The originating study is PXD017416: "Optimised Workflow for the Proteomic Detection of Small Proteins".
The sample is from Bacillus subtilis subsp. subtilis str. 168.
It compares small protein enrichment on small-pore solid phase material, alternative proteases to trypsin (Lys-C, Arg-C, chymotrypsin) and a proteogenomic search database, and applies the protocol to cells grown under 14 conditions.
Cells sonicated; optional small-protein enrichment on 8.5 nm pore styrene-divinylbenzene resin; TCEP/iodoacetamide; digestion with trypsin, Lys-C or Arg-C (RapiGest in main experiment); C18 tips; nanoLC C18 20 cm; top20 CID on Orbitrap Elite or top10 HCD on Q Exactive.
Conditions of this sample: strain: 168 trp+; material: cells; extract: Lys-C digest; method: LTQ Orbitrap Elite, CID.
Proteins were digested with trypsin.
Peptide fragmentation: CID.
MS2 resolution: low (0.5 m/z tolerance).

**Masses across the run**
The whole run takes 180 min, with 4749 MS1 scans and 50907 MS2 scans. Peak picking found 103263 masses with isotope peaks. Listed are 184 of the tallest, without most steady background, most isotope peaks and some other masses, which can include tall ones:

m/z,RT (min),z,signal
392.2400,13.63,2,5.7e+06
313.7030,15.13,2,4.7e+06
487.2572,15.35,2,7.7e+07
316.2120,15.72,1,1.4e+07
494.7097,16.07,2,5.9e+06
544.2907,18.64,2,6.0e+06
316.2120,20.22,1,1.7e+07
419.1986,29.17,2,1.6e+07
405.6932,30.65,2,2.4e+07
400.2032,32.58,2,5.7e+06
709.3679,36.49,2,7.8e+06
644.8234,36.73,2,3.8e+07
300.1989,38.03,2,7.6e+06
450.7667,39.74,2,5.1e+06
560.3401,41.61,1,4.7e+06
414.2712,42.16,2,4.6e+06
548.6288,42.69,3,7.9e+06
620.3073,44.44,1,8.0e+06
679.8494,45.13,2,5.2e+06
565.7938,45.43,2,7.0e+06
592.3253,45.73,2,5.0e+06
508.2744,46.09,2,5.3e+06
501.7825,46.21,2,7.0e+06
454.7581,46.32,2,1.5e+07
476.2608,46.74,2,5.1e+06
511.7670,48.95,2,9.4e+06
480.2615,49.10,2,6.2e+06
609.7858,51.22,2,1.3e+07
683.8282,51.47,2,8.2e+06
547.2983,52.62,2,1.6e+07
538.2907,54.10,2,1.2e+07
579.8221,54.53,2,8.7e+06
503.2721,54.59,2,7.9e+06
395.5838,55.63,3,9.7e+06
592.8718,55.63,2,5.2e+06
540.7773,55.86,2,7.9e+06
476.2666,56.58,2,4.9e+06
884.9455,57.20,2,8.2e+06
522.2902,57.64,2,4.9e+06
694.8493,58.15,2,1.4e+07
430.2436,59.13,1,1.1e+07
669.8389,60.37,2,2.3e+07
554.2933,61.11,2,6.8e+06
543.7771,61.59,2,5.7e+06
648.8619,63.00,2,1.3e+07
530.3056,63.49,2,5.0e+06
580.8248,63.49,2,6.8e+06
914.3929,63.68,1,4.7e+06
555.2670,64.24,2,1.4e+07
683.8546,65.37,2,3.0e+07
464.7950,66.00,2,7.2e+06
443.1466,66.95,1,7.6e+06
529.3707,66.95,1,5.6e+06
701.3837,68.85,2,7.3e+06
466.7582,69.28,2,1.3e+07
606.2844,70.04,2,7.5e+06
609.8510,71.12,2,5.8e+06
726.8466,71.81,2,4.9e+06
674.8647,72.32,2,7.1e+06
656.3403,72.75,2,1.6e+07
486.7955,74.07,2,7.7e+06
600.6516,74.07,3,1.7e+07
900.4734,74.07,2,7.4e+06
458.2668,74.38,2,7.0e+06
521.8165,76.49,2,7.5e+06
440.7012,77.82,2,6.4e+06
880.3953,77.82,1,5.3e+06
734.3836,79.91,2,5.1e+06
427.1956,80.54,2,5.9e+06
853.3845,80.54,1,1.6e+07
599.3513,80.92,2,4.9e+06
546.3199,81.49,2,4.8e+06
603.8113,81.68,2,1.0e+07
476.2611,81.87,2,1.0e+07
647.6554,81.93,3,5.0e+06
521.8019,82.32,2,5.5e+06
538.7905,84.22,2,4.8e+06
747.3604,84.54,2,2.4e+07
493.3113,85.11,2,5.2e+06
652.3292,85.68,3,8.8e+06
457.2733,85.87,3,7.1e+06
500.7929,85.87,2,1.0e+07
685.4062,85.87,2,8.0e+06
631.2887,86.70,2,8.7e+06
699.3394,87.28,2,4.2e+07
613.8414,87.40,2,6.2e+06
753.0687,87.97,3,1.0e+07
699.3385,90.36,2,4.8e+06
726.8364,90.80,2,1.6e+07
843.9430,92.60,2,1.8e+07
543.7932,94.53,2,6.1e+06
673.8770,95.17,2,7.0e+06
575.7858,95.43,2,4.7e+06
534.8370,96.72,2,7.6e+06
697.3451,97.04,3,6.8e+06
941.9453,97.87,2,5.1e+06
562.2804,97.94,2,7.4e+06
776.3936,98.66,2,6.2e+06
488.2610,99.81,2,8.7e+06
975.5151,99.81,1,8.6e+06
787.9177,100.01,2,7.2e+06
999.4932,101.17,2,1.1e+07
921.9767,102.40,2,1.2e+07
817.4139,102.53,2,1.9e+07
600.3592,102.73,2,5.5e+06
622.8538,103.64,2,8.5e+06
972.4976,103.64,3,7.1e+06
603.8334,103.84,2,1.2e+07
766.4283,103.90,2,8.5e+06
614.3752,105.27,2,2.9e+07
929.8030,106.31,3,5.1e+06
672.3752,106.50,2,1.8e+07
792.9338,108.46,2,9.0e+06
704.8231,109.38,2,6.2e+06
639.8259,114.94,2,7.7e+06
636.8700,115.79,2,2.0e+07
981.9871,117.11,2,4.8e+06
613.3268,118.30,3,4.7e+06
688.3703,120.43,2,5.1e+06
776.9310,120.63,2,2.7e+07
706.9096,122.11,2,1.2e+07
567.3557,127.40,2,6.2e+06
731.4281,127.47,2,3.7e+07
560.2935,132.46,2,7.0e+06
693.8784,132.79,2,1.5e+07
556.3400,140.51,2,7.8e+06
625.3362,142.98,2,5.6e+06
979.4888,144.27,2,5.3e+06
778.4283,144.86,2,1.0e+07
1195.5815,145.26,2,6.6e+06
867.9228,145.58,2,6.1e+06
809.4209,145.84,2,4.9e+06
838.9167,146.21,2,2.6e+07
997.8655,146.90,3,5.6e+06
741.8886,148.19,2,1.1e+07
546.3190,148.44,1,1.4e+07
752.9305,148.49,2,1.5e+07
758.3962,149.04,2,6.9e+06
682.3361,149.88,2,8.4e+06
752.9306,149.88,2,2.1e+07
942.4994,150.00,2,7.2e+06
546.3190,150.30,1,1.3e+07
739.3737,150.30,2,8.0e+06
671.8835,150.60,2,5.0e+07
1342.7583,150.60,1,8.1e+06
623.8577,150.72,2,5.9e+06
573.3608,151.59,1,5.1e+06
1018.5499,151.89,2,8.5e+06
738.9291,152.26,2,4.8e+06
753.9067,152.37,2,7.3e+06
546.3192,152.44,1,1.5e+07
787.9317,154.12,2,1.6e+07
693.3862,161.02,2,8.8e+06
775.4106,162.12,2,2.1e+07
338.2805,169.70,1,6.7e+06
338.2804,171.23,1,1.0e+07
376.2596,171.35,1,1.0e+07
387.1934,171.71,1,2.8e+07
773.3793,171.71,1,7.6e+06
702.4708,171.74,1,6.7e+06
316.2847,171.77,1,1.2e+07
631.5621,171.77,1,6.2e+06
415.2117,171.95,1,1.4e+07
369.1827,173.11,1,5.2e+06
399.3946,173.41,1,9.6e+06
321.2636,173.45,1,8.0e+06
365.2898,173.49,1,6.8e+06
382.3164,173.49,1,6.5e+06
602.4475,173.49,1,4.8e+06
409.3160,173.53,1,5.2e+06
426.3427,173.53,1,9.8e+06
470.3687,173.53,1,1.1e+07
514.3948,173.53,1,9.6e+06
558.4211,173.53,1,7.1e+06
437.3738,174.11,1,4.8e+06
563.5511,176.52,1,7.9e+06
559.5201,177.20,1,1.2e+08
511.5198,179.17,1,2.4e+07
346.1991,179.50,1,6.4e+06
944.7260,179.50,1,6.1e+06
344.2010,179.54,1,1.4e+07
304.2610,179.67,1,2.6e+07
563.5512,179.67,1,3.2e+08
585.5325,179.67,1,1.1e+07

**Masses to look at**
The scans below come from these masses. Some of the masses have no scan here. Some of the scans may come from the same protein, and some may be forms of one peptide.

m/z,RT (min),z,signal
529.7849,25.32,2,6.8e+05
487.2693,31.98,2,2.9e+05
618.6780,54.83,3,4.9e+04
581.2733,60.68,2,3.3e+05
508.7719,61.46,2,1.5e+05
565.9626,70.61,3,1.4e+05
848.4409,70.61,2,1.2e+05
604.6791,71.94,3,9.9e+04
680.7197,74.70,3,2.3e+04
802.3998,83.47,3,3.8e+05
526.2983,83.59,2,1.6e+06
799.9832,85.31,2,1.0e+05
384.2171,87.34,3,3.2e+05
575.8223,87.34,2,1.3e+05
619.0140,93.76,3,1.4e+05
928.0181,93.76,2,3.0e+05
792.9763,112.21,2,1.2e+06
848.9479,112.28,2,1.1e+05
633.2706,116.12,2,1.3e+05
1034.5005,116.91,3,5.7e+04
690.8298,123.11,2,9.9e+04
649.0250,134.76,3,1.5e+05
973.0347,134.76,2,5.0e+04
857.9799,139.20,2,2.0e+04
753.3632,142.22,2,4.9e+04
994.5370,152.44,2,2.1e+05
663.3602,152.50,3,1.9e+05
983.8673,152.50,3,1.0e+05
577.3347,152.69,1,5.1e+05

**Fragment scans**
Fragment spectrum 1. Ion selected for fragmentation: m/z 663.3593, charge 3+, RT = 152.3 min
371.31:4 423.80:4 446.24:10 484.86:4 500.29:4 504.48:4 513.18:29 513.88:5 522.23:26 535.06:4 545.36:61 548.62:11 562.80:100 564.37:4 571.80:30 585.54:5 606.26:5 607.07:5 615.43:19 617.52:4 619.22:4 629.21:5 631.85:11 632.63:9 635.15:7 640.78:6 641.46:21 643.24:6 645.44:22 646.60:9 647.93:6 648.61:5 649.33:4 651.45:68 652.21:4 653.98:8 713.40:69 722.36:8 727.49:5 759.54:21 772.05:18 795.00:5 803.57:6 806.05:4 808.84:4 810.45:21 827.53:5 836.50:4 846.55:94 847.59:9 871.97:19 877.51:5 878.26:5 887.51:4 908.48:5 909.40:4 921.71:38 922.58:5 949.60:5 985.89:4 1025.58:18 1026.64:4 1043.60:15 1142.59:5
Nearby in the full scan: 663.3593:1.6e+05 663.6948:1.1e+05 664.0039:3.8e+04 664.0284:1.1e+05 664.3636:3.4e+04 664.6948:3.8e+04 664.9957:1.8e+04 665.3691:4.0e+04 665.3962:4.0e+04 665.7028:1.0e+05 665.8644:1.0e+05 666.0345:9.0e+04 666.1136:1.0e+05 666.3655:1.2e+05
Sequence: [Carbamyl]-EISNALRDTVSTIVEAVK [likely]
From: Cell shape-determining protein MreB (mreB, Q01465), if the peptide is right
Annotation:
846.55 → y8
713.40 → b13-18^2
545.36 → y5
921.71 → b17^2
571.80 → b10^2
522.23 → b9^2
810.45 → b7-17
759.54 → y7
641.46 → y6-17
871.97 → b16^2
615.43 → b11^2
1025.58 → b9-18
772.05 → b14^2
1043.60 → b9
446.24 → y4
847.59 → y8 M+1
908.48 → y17^2
1142.59 → b10
827.53 → b7
1026.64 → b9-18 M+1
423.80 → y8^2
836.50 → b15^2

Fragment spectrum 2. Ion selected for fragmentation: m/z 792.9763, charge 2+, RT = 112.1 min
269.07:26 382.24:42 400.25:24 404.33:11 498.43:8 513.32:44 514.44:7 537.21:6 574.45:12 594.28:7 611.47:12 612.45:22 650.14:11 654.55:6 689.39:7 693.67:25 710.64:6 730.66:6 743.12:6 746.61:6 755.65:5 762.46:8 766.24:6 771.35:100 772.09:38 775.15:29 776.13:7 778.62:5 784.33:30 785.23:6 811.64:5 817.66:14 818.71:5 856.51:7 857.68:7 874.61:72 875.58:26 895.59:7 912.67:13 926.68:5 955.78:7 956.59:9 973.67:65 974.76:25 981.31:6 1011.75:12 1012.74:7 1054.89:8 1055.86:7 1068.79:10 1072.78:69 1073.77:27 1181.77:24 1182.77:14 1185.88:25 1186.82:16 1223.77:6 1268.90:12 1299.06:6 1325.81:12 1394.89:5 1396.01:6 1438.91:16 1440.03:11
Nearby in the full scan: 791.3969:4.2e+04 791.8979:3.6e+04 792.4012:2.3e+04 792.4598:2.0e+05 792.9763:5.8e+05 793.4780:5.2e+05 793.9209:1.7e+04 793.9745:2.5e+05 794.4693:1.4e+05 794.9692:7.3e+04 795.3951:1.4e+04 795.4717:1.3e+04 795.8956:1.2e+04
Sequence: [Carbamyl]-GVSLIVVGSRGISGLK [very likely]
From: Universal stress protein YxiE (yxiE, P42297)
Annotation:
874.61 → y9
1072.78 → y11
973.67 → y10
513.32 → b5
382.24 → b4-18
784.33 → prec-18^2
1073.77 → y11 M+1
269.07 → b3-18
875.58 → y9 M+1
1185.88 → y12
974.76 → y10 M+1
693.67 → y14^2 or b7-18
400.25 → b4
1181.77 → b12
612.45 → b6
1438.91 → b15
1186.82 → y12 M+1
1182.77 → b12 M+1
817.66 → y8
1011.75 → b10
574.45 → y6
1268.90 → b13
1325.81 → b14
650.14 → y13^2
1440.03 → b15 M+1
404.33 → y4
1068.79 → b11
956.59 → y10-17
856.51 → y9-18
955.78 → y10-18
514.44 → b5 M+1
1012.74 → b10 M+1
743.12 → y15^2
730.66 → y7
818.71 → y8 M+1

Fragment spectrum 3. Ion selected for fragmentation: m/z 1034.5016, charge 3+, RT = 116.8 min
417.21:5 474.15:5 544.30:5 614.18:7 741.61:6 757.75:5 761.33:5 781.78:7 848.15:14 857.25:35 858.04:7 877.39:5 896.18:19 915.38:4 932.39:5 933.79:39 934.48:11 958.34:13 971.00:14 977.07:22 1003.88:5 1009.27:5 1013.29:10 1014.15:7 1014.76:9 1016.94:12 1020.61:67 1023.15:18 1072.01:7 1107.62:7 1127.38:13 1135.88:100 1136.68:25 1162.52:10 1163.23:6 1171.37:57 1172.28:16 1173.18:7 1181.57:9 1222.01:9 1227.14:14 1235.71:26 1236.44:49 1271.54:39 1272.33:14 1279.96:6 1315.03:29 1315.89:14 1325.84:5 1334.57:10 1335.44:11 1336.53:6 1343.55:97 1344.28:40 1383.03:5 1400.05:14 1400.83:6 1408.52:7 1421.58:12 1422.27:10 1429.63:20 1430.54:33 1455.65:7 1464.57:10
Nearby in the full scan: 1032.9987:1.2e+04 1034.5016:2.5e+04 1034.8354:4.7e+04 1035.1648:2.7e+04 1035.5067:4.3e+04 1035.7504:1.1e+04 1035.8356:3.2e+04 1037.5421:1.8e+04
Sequence: [Carbamyl]-MEIGSAEAPEESDNMEIRGRDLLTGLPK [very likely]
From: Cell shape-determining protein MreB (mreB, Q01465)
Annotation:
1135.88 → y20^2
1343.55 → y25^2
1171.37 → y21^2
1344.28 → b24^2
1271.54 → y23^2
933.79 → y26^3
857.25 → y15^2
1315.03 → y24^2
1235.71 → y22^2
1429.63 → b26^2
896.18 → y25^3
1400.05 → y26^2
848.15 → y15-18^2 or y23^3
958.34 → y17^2
1016.94 → b18^2
1464.57 → y27^2
614.18 → b6-18
741.61 → y7
761.33 → b7
417.21 → b3
474.15 → b4

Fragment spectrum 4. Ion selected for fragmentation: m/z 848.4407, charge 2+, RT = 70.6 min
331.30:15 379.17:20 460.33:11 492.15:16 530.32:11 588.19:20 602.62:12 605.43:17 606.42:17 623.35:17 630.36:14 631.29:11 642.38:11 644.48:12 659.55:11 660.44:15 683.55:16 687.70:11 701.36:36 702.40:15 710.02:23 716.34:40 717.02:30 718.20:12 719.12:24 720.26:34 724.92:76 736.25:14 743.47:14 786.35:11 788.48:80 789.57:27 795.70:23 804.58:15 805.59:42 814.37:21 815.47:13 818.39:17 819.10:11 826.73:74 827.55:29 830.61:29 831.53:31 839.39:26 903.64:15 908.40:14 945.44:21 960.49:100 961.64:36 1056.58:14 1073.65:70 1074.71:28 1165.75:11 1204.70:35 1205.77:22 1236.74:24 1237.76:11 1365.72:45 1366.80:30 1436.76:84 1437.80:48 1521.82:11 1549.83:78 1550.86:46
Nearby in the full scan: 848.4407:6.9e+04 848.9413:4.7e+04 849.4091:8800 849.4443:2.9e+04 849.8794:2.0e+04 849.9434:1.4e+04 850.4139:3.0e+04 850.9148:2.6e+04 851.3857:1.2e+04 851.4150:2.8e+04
Sequence: TYNLMIGDRTAEAIK [near certain]
From: Cell shape-determining protein MreB (mreB, Q01465)
Annotation:
960.49 → y9
1436.76 → b13
788.48 → y7
1549.83 → b14
1073.65 → y10
1437.80 → b13 M+1
1550.86 → b14 M+1
1365.72 → b12
716.34 → y13^2
961.64 → y9 M+1
1204.70 → y11
1366.80 → b12 M+1
1074.71 → y10 M+1
789.57 → y7 M+1
839.39 → prec-18^2
719.12 → b13^2
1236.74 → b11
1205.77 → y11 M+1
379.17 → b3
606.42 → b5-17
605.43 → b5-18
623.35 → b5
683.55 → b12^2
492.15 → b4
903.64 → y8
331.30 → y3
908.40 → b8
1056.58 → y10-17
460.33 → y4
1521.82 → a14
1237.76 → b11 M+1
659.55 → y12^2
1165.75 → b10

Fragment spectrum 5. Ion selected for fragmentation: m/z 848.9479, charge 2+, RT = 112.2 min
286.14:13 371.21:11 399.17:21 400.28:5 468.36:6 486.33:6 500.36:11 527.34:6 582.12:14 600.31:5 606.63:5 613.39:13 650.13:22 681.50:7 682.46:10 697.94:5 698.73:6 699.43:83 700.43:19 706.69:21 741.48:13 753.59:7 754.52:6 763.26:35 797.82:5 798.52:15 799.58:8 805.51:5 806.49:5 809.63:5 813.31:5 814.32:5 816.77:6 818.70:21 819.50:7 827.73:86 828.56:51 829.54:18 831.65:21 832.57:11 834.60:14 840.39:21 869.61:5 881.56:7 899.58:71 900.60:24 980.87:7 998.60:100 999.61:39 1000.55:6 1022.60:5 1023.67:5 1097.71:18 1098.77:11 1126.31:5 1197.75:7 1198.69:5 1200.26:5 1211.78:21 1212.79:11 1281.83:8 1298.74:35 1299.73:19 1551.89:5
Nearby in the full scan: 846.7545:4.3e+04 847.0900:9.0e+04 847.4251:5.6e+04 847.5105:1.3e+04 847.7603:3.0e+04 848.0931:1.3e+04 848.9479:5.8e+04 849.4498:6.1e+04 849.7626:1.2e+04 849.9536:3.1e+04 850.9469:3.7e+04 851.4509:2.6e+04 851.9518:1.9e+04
Sequence: [Carbamyl]-EIISNVVASQIESHK [very likely]
From: tRNA N6-adenosine threonylcarbamoyltransferase (tsaD, O05518)
Annotation:
998.60 → y9
699.43 → b6
899.58 → y8
999.61 → y9 M+1
763.26 → y14^2
1298.74 → y12
900.60 → y8 M+1
650.13 → y12^2
399.17 → b3
706.69 → y13^2
1211.78 → y11
700.43 → b6 M+1
1299.73 → y12 M+1
1097.71 → y10
798.52 → b7
613.39 → y5
741.48 → y6
286.14 → b2
371.21 → y3 or a3
1098.77 → y10 M+1
1212.79 → y11 M+1
500.36 → y4
682.46 → b6-17
799.58 → b7 M+1
1281.83 → y12-17
881.56 → y8-18
681.50 → b6-18
1197.75 → b11
468.36 → b4-18
486.33 → b4
869.61 → b8
600.31 → b5
606.63 → y11^2
400.28 → b3 M+1
1198.69 → b11 M+1

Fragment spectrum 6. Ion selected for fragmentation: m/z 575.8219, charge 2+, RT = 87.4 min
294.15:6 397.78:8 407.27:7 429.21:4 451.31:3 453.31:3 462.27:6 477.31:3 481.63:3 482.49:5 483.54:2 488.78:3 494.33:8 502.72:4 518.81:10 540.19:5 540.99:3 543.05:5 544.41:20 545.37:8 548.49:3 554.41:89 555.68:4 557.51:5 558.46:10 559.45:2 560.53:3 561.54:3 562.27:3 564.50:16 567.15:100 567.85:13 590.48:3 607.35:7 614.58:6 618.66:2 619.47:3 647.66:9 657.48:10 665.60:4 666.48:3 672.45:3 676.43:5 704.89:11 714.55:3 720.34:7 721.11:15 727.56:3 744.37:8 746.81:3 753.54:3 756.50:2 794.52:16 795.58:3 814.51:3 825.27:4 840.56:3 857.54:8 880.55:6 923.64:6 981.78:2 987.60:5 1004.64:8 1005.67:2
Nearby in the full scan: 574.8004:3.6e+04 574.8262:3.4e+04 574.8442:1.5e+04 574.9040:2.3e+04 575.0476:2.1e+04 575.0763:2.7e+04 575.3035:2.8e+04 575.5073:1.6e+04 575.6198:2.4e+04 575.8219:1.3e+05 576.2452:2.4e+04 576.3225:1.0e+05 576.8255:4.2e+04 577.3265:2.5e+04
Sequence: [Carbamyl]-ALEHIHLFK [likely]
From: Cell shape-determining protein MreB (mreB, Q01465), if the peptide is right
Annotation:
567.15 → prec-18^2
544.41 → y4
794.52 → y6
657.48 → y5
518.81 → y8^2
545.37 → y4 M+1
857.54 → b7
1004.64 → b8
744.37 → b6
494.33 → b4
607.35 → b5
407.27 → y3
294.15 → y2
923.64 → y7
795.58 → y6 M+1
1005.67 → b8 M+1

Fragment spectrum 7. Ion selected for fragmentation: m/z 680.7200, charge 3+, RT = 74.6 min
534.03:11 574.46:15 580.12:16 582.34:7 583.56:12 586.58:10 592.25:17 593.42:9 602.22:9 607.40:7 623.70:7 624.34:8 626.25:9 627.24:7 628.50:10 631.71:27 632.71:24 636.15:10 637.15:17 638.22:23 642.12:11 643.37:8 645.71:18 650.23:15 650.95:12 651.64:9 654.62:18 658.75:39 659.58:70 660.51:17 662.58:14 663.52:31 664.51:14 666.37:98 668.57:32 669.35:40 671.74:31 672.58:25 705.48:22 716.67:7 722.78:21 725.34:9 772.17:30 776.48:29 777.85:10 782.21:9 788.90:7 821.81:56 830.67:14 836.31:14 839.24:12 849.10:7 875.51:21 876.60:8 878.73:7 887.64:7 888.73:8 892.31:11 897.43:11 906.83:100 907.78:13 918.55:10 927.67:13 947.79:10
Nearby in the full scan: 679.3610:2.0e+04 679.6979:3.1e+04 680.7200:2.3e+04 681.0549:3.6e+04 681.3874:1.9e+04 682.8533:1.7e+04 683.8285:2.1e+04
Sequence: [Carbamyl]-GKGIVVREPSVVALQTDTK [toss-up] or GK[Carbamyl]GIVVREPSVVALQTDTK [long shot]
From: Cell shape-determining protein MreB (mreB, Q01465), if the peptide is right
Annotation under the best match:
906.83 → y17^2
659.58 → b13-18^2
821.81 → y15^2
668.57 → b13^2
772.17 → y14^2
776.48 → y7
705.48 → y6
875.51 → y8
722.78 → y13^2
592.25 → y5
583.56 → b11^2
534.03 → b10^2
947.79 → b18^2
593.42 → y5 M+1
876.60 → y8 M+1

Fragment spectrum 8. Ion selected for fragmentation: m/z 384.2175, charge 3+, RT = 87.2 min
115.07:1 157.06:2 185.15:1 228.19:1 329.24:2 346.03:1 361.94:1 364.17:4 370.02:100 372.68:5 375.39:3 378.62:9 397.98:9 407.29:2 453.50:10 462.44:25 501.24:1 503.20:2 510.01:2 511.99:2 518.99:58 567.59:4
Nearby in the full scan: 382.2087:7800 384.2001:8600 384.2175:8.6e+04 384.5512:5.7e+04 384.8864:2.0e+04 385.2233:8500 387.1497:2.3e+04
Sequence: [Carbamyl]-ALEHIHLFK [very likely]
From: Cell shape-determining protein MreB (mreB, Q01465)
Annotation:
518.99 → y8^2
462.44 → y7^2
453.50 → y7-18^2
378.62 → prec-18^3
397.98 → y6^2
372.68 → b6^2
407.29 → y3
510.01 → y8-18^2

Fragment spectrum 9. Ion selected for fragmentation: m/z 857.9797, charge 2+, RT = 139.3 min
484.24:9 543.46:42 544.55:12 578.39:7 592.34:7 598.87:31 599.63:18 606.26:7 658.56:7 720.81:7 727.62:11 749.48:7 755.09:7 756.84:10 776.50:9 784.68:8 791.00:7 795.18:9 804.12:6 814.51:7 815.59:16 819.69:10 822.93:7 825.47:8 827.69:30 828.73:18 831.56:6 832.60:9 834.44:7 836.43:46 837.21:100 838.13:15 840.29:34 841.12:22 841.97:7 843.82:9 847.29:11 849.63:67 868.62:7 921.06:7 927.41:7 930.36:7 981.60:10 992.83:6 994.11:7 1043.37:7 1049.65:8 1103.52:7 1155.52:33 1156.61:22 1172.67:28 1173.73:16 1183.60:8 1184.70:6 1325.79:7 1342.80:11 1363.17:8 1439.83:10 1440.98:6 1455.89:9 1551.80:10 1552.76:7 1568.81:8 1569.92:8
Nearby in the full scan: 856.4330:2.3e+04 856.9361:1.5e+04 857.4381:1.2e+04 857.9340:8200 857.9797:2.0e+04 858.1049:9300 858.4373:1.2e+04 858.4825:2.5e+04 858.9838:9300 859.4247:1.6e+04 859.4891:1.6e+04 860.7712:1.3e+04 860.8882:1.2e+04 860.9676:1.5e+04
Sequence: [Carbamyl]-C[Carbamidomethyl]LSDVRLGIDLGIIK [likely]
From: Protein-arginine kinase (mcsB, P37570), if the peptide is right
Annotation:
543.46 → y5
598.87 → y11^2
1172.67 → b10
1173.73 → b10 M+1
544.55 → y5 M+1
1342.80 → b12
1551.80 → b14-17
756.84 → y14^2
1455.89 → b13
1568.81 → b14
1569.92 → b14 M+1
1552.76 → b14-17 M+1
658.56 → y6
927.41 → b8-17
1325.79 → b12-17

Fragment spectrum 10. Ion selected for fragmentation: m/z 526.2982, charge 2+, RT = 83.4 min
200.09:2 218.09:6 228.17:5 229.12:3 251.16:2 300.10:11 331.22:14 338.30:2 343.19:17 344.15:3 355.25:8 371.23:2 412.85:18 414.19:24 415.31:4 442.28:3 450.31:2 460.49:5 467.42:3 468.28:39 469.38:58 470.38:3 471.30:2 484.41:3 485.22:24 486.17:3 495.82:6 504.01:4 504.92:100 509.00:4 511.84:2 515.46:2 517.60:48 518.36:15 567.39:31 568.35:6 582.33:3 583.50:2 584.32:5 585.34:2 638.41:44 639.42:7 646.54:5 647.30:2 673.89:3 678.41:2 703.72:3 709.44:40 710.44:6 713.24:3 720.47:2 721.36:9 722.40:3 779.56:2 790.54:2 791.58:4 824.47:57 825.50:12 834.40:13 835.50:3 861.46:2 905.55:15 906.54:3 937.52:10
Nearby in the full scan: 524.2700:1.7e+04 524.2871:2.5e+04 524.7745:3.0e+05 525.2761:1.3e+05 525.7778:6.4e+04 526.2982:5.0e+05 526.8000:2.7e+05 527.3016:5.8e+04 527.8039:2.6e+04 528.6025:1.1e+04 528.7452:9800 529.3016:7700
Sequence: [Carbamyl]-ALDAAVHLAK [very likely]
From: Universal stress protein YxiE (yxiE, P42297)
Annotation:
469.38 → y9^2
824.47 → y8
517.60 → prec-18^2
638.41 → y6
709.44 → y7
468.28 → y4
567.39 → y5
414.19 → b4
485.22 → b5
412.85 → y8^2
343.19 → b3
905.55 → b9
331.22 → y3
834.40 → b8
825.50 → y8 M+1
937.52 → y9
721.36 → b7
355.25 → y7^2
639.42 → y6 M+1
218.09 → y2
568.35 → y5 M+1
710.44 → y7 M+1
584.32 → b6
228.17 → b2
415.31 → b4 M+1
906.54 → b9 M+1
486.17 → b5 M+1
722.40 → b7 M+1
835.50 → b8 M+1
585.34 → b6 M+1
450.31 → y4-18

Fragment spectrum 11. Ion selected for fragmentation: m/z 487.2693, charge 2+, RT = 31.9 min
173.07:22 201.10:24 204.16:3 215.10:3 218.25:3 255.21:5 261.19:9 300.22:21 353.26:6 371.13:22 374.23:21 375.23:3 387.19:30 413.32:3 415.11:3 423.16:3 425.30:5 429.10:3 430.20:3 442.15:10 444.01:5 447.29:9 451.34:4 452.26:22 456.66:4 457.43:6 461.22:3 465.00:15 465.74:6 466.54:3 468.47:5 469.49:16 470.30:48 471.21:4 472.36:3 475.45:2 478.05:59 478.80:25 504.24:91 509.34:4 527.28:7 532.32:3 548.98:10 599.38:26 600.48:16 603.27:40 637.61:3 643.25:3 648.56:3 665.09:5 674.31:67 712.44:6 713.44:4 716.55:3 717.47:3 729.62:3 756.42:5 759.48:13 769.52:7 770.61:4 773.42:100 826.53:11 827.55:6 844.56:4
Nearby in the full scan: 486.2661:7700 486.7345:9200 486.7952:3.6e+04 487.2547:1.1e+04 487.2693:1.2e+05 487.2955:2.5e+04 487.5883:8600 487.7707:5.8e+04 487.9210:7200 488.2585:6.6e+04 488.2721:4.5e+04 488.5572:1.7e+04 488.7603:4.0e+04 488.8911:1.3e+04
Sequence: SIVAVGNDAK [near certain]
From: Cell shape-determining protein MreB (mreB, Q01465)
Annotation:
773.42 → y8
504.24 → y5
674.31 → y7
478.05 → prec-18^2
470.30 → b5
603.27 → y6
387.19 → y8^2
201.10 → b2
371.13 → b4
452.26 → b5-18
173.07 → a2
300.22 → b3
447.29 → y4
527.28 → b6
353.26 → b4-18
509.34 → b6-18
471.21 → b5 M+1
218.25 → y2

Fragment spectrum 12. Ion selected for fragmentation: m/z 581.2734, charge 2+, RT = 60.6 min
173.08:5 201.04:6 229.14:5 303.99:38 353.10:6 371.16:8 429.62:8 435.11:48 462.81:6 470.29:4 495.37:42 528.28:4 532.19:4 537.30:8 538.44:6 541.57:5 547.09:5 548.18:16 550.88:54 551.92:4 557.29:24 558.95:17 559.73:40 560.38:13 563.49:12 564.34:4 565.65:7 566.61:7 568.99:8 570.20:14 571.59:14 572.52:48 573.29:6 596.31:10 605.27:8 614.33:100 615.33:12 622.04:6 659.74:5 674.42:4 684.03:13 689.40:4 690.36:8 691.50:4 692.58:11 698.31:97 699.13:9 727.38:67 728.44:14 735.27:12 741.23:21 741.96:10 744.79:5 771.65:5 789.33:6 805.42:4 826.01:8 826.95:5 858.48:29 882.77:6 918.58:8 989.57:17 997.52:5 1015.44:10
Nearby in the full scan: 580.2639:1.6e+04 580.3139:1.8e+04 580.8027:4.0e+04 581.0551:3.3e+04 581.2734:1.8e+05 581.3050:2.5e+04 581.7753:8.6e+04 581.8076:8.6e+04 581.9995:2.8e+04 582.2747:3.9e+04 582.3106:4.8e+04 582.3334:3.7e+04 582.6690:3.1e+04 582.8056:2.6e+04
Sequence: [Carbamyl]-EMMLGSVSHK [very likely]
From: Universal stress protein YxiE (yxiE, P42297)
Annotation:
614.33 → y6
727.38 → y7
435.11 → b3
572.52 → prec-18^2
495.37 → y9^2
303.99 → b2
858.48 → y8
557.29 → y5
989.57 → y9
548.18 → b4
728.44 → y7 M+1
615.33 → y6 M+1
596.31 → y6-18
1015.44 → b9
429.62 → y8^2
371.16 → y3
605.27 → b5
353.10 → y3-18
173.08 → b1
997.52 → b9-18
470.29 → y4

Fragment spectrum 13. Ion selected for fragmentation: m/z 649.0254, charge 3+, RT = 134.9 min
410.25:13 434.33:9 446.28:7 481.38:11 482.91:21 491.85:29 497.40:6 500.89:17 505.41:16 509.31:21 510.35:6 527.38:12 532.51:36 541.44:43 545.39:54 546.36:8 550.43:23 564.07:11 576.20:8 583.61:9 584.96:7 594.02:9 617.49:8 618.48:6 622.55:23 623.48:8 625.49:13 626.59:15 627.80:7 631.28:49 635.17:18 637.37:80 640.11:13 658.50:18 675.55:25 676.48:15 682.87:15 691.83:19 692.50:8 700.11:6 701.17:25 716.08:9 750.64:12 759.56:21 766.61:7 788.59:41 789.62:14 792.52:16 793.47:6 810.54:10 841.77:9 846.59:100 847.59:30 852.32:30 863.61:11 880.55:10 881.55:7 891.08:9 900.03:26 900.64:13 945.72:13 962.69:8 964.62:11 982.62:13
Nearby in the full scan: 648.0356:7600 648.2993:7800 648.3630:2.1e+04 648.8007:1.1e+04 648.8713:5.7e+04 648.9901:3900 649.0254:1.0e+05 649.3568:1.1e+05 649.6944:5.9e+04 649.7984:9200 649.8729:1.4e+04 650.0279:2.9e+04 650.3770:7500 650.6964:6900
Sequence: EISNALRDTVSTIVEAVK [near certain]
From: Cell shape-determining protein MreB (mreB, Q01465)
Annotation:
846.59 → y8
545.39 → y5
541.44 → b10-18^2
852.32 → y16^2
847.59 → y8 M+1
701.17 → b13^2
550.43 → b10^2
759.56 → y7
658.50 → y6
500.89 → b9^2
945.72 → y9
527.38 → y5-18
750.64 → b14^2
716.08 → y13^2
594.02 → b11^2
546.36 → y5 M+1
446.28 → y4
584.96 → b11-18^2
766.61 → b7-18
497.40 → b5-18

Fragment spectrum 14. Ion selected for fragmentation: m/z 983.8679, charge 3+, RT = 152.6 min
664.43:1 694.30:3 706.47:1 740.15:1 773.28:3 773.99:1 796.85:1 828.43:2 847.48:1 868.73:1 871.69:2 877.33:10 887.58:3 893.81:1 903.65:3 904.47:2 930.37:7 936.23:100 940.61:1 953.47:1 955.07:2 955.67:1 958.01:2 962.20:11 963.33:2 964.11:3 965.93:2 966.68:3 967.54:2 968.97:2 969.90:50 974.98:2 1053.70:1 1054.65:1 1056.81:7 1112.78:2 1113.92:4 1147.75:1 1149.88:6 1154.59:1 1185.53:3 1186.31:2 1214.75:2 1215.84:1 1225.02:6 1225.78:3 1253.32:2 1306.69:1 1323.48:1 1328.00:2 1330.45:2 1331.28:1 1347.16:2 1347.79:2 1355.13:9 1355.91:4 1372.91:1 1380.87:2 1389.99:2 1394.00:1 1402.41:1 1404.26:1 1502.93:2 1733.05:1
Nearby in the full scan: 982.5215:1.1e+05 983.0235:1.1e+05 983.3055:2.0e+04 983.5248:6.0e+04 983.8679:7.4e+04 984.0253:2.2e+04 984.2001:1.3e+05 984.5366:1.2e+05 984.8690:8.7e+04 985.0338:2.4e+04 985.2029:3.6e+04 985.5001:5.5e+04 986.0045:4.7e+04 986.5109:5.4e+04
Sequence: [Carbamyl]-TPPELAADIMDRGIVLTGGGALLRNLDK [long shot]
From: Cell shape-determining protein MreB (mreB, Q01465), if the peptide is right
Annotation:
936.23 → y27^3
877.33 → y17^2
1355.13 → y26^2
1149.88 → y22^2
1185.53 → y23^2
903.65 → y26^3

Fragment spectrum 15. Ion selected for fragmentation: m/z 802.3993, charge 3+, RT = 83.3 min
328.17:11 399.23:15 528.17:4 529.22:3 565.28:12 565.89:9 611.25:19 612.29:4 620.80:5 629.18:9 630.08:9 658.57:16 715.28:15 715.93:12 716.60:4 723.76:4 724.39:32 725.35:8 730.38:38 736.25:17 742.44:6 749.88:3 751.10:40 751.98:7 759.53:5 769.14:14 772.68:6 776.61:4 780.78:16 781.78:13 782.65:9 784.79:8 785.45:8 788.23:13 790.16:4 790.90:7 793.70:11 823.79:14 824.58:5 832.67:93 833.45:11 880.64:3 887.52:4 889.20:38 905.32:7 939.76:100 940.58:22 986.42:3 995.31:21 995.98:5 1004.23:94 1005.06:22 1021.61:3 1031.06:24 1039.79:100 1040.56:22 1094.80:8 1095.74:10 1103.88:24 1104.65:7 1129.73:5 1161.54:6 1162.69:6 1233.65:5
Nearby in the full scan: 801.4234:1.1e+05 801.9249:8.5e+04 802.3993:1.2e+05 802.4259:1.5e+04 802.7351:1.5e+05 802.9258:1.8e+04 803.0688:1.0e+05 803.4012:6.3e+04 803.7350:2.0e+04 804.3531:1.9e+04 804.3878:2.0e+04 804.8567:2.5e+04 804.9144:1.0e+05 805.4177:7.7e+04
Sequence: [Carbamyl]-GVQAETIYANGEPAHEILNHAK [very likely]
From: Universal stress protein YxiE (yxiE, P42297)
Annotation:
939.76 → y17^2
1039.79 → y19^2
1004.23 → y18^2
832.67 → y15^2
751.10 → y14^2
730.38 → b20^3 or y20-18^3
889.20 → y16^2
724.39 → b7-18
1103.88 → y20^2
611.25 → b6-18
736.25 → y20^3
658.57 → y12^2
399.23 → b4
715.28 → y13^2
769.14 → y21^3
328.17 → b3
629.18 → b6
1094.80 → b20^2 or y20-18^2
905.32 → b8
742.44 → b7
1129.73 → y10
528.17 → b5
887.52 → b8-18

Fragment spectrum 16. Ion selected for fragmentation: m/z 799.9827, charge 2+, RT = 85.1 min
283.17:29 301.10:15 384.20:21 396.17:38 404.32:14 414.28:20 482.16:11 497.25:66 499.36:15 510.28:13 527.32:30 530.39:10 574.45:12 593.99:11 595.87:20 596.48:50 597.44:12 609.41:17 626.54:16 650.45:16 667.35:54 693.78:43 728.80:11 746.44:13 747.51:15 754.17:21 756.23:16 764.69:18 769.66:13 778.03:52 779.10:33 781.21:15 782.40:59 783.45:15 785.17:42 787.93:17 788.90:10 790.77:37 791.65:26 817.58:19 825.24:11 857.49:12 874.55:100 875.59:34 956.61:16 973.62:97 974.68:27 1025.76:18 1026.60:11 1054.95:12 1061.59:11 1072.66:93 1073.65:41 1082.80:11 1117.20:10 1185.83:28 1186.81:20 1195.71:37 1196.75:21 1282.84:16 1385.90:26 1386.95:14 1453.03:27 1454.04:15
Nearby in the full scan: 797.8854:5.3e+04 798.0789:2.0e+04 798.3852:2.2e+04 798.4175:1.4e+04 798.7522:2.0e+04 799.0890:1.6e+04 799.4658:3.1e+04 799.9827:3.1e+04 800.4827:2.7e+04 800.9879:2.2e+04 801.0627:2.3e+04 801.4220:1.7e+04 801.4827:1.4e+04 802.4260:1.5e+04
Compared with scan 2, the neutral mass is about 14.01 Da heavier. Shared peaks include that scan's y4, y6, y8, y9, y10, y11 and y12. Shifted by that mass: scan 2's b4 to 414.28, b5 to 527.32, b6 to 626.54, b10 to 1025.76, b11 to 1082.80.
Sequence: [Carbamidomethyl]-GVSLIVVGSRGISGLK [likely]
From: Universal stress protein YxiE (yxiE, P42297), if the peptide is right
Annotation:
874.55 → y9
973.62 → y10
1072.66 → y11
782.40 → b8
693.78 → y14^2
1073.65 → y11 M+1
396.17 → b4-18
790.77 → prec-18^2
1195.71 → b12
875.59 → y9 M+1
527.32 → b5
283.17 → b3-18
1185.83 → y12
974.68 → y10 M+1
1453.03 → b15
1385.90 → y14
1196.75 → b12 M+1
1186.81 → y12 M+1
414.28 → b4
817.58 → y8
1025.76 → b10
626.54 → b6
956.61 → y10-17
1282.84 → b13
1454.04 → b15 M+1
783.45 → b8 M+1
499.36 → a5 or y5-18
301.10 → b3
404.32 → y4
1386.95 → y14 M+1
857.49 → y9-17
574.45 → y6
1026.60 → b10 M+1
1082.80 → b11

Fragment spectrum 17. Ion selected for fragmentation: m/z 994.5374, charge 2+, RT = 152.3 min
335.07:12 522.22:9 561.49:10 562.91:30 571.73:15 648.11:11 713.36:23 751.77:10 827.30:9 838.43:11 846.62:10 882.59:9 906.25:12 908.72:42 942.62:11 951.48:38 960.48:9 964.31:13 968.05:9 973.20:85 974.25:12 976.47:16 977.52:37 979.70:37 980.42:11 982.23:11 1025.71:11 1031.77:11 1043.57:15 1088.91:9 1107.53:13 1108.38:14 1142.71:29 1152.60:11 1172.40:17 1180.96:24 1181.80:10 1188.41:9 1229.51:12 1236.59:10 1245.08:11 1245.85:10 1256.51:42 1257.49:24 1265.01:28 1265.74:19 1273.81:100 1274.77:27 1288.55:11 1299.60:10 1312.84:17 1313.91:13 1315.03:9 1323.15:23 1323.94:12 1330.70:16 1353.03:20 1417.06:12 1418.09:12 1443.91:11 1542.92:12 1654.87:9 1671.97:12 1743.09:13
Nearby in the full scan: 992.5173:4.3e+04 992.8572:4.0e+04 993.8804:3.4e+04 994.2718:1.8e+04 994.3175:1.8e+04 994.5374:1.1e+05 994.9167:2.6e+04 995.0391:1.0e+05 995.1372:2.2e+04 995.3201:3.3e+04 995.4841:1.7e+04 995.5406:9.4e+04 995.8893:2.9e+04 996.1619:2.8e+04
Sequence: [Carbamyl]-EISNALRDTVSTIVEAVK [very likely]
From: Cell shape-determining protein MreB (mreB, Q01465)
Annotation:
908.72 → y17^2
562.91 → b10-18^2
1142.71 → b10
1312.84 → b12-18
1330.70 → b12
1043.57 → b9
1313.91 → b12-18 M+1
1743.09 → b16
1229.51 → b11
1671.97 → b15
1542.92 → b14
942.62 → b8
1443.91 → b13
751.77 → y14^2
846.62 → y8
827.30 → b7
1654.87 → b15-17

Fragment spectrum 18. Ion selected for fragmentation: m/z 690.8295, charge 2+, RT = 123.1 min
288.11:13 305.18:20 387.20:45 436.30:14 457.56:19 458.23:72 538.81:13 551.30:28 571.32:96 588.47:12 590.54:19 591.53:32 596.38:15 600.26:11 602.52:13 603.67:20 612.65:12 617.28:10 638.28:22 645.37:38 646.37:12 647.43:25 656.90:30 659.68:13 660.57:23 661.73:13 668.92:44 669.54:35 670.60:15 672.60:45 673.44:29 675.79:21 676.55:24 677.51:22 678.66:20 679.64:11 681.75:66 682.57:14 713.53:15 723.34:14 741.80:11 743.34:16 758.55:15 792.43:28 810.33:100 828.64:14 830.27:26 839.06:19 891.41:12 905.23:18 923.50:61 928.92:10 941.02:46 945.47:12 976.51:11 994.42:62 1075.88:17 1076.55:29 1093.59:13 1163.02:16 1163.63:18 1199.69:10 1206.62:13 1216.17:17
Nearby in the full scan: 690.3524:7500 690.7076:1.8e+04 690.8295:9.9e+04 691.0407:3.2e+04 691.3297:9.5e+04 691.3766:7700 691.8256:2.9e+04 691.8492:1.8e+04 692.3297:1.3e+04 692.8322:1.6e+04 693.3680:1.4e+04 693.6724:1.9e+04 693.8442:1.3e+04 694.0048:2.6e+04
Sequence: [Carbamyl]-MLVAIDGSDMSAK [very likely]
From: Universal stress protein YxiE (yxiE, P42297)
Annotation:
810.33 → y8
571.32 → b5
458.23 → b4
681.75 → prec-18^2
994.42 → y10
923.50 → y9
387.20 → b3
1076.55 → b10
551.30 → y5
830.27 → b8
638.28 → y6
305.18 → y3
1163.63 → b11
743.34 → b7
436.30 → y4
1093.59 → y11
1206.62 → y12
288.11 → b2
945.47 → b9

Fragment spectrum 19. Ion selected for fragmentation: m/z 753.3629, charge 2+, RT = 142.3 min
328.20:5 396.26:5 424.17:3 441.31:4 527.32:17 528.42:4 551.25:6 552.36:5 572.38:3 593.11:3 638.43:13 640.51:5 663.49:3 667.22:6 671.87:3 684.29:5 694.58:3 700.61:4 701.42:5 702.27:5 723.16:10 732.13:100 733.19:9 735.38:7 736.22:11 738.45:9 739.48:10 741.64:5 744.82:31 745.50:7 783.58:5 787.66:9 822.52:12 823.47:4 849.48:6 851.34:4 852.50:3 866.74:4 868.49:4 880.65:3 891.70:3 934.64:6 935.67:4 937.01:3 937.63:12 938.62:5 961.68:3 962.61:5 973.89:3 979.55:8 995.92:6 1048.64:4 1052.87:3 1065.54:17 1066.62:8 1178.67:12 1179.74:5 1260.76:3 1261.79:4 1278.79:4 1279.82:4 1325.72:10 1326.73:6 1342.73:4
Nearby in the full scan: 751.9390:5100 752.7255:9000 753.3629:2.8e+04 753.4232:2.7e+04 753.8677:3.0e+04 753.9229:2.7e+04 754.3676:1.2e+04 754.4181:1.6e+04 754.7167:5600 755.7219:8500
Sequence: [Carbamyl]-HFIQDALSSWMK [very likely]
From: Protein-arginine kinase (mcsB, P37570)
Annotation:
744.82 → prec-18^2
1065.54 → y9
638.43 → y5
1178.67 → y10
822.52 → y7
937.63 → y8 or b8-18
1325.72 → y11
738.45 → b6-17
1066.62 → y9 M+1
1326.73 → y11 M+1
684.29 → b5
328.20 → b2
1179.74 → y10 M+1
823.47 → y7 M+1
1048.64 → y9-17
868.49 → b7
441.31 → b3
1342.73 → b11-17
663.49 → y11^2

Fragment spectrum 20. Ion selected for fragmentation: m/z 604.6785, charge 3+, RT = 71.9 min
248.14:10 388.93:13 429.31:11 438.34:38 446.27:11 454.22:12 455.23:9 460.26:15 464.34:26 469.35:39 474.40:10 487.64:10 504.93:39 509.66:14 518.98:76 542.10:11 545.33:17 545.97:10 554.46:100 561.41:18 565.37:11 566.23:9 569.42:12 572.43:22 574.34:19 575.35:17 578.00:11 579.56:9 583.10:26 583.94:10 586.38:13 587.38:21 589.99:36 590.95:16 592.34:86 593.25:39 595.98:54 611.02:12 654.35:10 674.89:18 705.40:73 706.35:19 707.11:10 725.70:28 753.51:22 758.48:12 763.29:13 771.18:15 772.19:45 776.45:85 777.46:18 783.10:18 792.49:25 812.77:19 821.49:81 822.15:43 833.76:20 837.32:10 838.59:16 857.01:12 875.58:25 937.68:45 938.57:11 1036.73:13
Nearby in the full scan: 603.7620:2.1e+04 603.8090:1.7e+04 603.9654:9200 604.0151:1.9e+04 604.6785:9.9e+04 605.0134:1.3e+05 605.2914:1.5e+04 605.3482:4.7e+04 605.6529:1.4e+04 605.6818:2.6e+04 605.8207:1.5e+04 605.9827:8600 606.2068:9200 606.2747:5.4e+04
Sequence: GIVVREPSVVALQTDTK [near certain]
From: Cell shape-determining protein MreB (mreB, Q01465)
Annotation:
554.46 → b11^2
592.34 → y5
776.45 → y7
821.49 → y15^2
518.98 → b10^2
705.40 → y6
937.68 → b9
772.19 → y14^2
469.35 → b9^2
593.25 → y5 M+1
438.34 → y8^2
725.70 → b14^2
464.34 → y4
875.58 → y8
833.76 → b16^2
574.34 → y5-18
706.35 → y6 M+1
783.10 → b15^2
674.89 → b13^2
777.46 → y7 M+1
838.59 → b8
1036.73 → b10
388.93 → y7^2
758.48 → y7-18
611.02 → b12^2
938.57 → b9 M+1
446.27 → y4-18
248.14 → y2

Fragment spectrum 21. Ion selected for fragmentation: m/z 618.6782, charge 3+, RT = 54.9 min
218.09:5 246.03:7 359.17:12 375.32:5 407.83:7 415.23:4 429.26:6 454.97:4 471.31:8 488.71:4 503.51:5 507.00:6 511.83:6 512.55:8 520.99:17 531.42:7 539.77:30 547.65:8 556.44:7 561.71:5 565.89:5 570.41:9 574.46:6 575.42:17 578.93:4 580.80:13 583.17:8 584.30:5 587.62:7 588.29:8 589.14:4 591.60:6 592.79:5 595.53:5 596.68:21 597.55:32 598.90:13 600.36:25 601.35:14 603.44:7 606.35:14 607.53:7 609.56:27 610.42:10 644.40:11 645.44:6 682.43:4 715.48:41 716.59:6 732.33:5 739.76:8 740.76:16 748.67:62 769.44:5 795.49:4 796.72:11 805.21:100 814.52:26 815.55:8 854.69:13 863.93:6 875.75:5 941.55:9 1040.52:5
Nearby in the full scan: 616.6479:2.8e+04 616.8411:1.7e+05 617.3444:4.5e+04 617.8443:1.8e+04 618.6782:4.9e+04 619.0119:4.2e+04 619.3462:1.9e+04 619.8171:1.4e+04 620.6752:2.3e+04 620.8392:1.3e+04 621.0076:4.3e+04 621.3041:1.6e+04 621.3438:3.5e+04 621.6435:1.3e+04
Sequence: NMIGRTPGNVVALRPMK [near certain]
From: Cell shape-determining protein MreB (mreB, Q01465)
Annotation:
805.21 → y15^2
748.67 → y14^2
715.48 → y6
814.52 → y7
520.99 → b10^2
740.76 → b14^2
854.69 → b16^2
580.80 → y16^3
359.17 → b3
644.40 → y5
570.41 → b11^2
941.55 → b9
815.55 → y7 M+1
471.31 → b9^2
407.83 → y7^2
531.42 → y4
246.03 → b2
591.60 → y11^2
716.59 → y6 M+1
645.44 → y5 M+1
218.09 → a2
1040.52 → b10
375.32 → y3

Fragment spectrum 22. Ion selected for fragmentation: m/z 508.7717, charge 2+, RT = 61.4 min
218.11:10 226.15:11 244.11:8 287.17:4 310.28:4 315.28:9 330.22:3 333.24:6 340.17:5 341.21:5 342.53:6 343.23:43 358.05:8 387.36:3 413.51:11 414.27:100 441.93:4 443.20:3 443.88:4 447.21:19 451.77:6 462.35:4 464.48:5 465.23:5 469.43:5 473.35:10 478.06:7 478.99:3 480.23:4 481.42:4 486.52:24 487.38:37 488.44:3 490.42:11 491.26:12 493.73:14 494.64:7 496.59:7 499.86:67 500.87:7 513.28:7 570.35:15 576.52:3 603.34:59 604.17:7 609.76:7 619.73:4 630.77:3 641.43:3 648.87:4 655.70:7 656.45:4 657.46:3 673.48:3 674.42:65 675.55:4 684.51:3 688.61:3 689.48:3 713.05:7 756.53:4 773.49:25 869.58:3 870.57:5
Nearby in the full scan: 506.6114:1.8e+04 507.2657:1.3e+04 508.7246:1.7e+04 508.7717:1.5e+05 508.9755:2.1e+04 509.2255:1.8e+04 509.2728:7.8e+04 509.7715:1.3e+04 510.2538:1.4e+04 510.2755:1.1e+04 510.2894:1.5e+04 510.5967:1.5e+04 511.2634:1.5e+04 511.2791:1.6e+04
Compared with scan 11, the neutral mass is about 43.00 Da heavier. Shared peaks include that scan's y2, y4, y6, y7 and y8. Shifted by that mass: scan 11's b2 to 244.11, b3 to 343.23, b4 to 414.27, b5 to 513.28, b6 to 570.35.
Sequence: [Carbamyl]-SIVAVGNDAK [very likely]
From: Cell shape-determining protein MreB (mreB, Q01465)
Annotation:
414.27 → b4
499.86 → prec-18^2
674.42 → y7
603.34 → y6
343.23 → b3
773.49 → y8
447.21 → y4
570.35 → b6
226.15 → b2-18
218.11 → y2
315.28 → a3
244.11 → b2
513.28 → b5
604.17 → y6 M+1
333.24 → y3
870.57 → b9
675.55 → y7 M+1
684.51 → b7

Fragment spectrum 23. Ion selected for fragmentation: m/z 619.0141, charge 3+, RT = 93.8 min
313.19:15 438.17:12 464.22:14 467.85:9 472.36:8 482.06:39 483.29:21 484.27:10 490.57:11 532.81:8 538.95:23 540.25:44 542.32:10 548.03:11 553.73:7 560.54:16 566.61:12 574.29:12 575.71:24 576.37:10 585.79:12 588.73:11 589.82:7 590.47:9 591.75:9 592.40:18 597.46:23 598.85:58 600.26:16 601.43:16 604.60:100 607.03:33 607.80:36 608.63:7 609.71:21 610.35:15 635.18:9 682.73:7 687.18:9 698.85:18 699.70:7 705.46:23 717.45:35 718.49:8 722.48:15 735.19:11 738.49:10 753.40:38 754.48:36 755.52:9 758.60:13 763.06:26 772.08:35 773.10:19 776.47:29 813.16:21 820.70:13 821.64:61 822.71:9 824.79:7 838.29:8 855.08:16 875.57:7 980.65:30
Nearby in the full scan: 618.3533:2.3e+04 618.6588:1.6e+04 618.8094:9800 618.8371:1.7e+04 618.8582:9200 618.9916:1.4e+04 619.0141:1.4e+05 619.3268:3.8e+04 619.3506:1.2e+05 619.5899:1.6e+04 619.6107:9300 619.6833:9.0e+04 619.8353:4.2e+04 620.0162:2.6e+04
Relative to scan 20, this peptide measures about 43.01 Da heavier. Shared peaks include that scan's y4, y5, y6, y7, y8, y14^2 and y15^2. Moved by the same mass, divided by the ion's charge: scan 20's b9 to 980.65, b10^2 to 540.25, b16^2 to 855.08.
Sequence: [Carbamyl]-GIVVREPSVVALQTDTK [very likely]
From: Cell shape-determining protein MreB (mreB, Q01465)
Annotation:
821.64 → y15^2
540.25 → b10^2
482.06 → y13^3 or b9-18^2
772.08 → y14^2
980.65 → b9
776.47 → y7
705.46 → y6
592.40 → y5
855.08 → b16^2
313.19 → b3
722.48 → y13^2
464.22 → y4
875.57 → y8

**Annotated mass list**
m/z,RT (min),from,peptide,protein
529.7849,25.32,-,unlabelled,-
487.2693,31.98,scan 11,SIVAVGNDAK,mreB
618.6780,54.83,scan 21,NMIGRTPGNVVALRPMK,mreB
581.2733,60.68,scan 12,[Carbamyl]-EMMLGSVSHK,yxiE
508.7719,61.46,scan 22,[Carbamyl]-SIVAVGNDAK,mreB
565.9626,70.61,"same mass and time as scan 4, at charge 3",TYNLMIGDRTAEAIK,mreB
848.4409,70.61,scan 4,TYNLMIGDRTAEAIK,mreB
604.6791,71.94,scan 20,GIVVREPSVVALQTDTK,mreB
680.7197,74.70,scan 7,[Carbamyl]-GKGIVVREPSVVALQTDTK (uncertain),"mreB, if the peptide is right"
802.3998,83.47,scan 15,[Carbamyl]-GVQAETIYANGEPAHEILNHAK,yxiE
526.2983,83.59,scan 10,[Carbamyl]-ALDAAVHLAK,yxiE
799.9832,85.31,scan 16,[Carbamidomethyl]-GVSLIVVGSRGISGLK (uncertain),"yxiE, if the peptide is right"
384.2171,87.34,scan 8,[Carbamyl]-ALEHIHLFK,mreB
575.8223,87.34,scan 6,[Carbamyl]-ALEHIHLFK (uncertain),"mreB, if the peptide is right"
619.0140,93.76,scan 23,[Carbamyl]-GIVVREPSVVALQTDTK,mreB
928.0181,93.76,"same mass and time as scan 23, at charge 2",[Carbamyl]-GIVVREPSVVALQTDTK,mreB
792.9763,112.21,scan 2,[Carbamyl]-GVSLIVVGSRGISGLK,yxiE
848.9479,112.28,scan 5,[Carbamyl]-EIISNVVASQIESHK,tsaD
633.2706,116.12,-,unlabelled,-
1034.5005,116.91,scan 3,[Carbamyl]-MEIGSAEAPEESDNMEIRGRDLLTGLPK,mreB
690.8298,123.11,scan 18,[Carbamyl]-MLVAIDGSDMSAK,yxiE
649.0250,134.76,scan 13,EISNALRDTVSTIVEAVK,mreB
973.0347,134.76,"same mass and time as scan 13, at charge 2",EISNALRDTVSTIVEAVK,mreB
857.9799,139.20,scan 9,[Carbamyl]-C[Carbamidomethyl]LSDVRLGIDLGIIK (uncertain),"mcsB, if the peptide is right"
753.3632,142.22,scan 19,[Carbamyl]-HFIQDALSSWMK,mcsB
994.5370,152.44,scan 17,[Carbamyl]-EISNALRDTVSTIVEAVK,mreB
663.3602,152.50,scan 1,[Carbamyl]-EISNALRDTVSTIVEAVK (uncertain),"mreB, if the peptide is right"
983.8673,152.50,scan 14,[Carbamyl]-TPPELAADIMDRGIVLTGGGALLRNLDK (only a guess),"mreB, if the peptide is right"
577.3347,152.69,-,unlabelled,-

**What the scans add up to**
- Scans 2, 10, 12, 15 and 18: 5 peptides of Universal stress protein YxiE (yxiE, P42297). These scans cover residues 5-27, 86-107 and 110-135 of its 148 residues. Scan 16 may belong here too.
- Scans 3, 4, 8, 11, 13, 17, 20, 21, 22 and 23: 7 peptides of Cell shape-determining protein MreB (mreB, Q01465). These scans cover residues 26-69, 198-240, 248-265 and 325-333 of its 337 residues. Scans 1, 6, 7 and 14 may belong here too.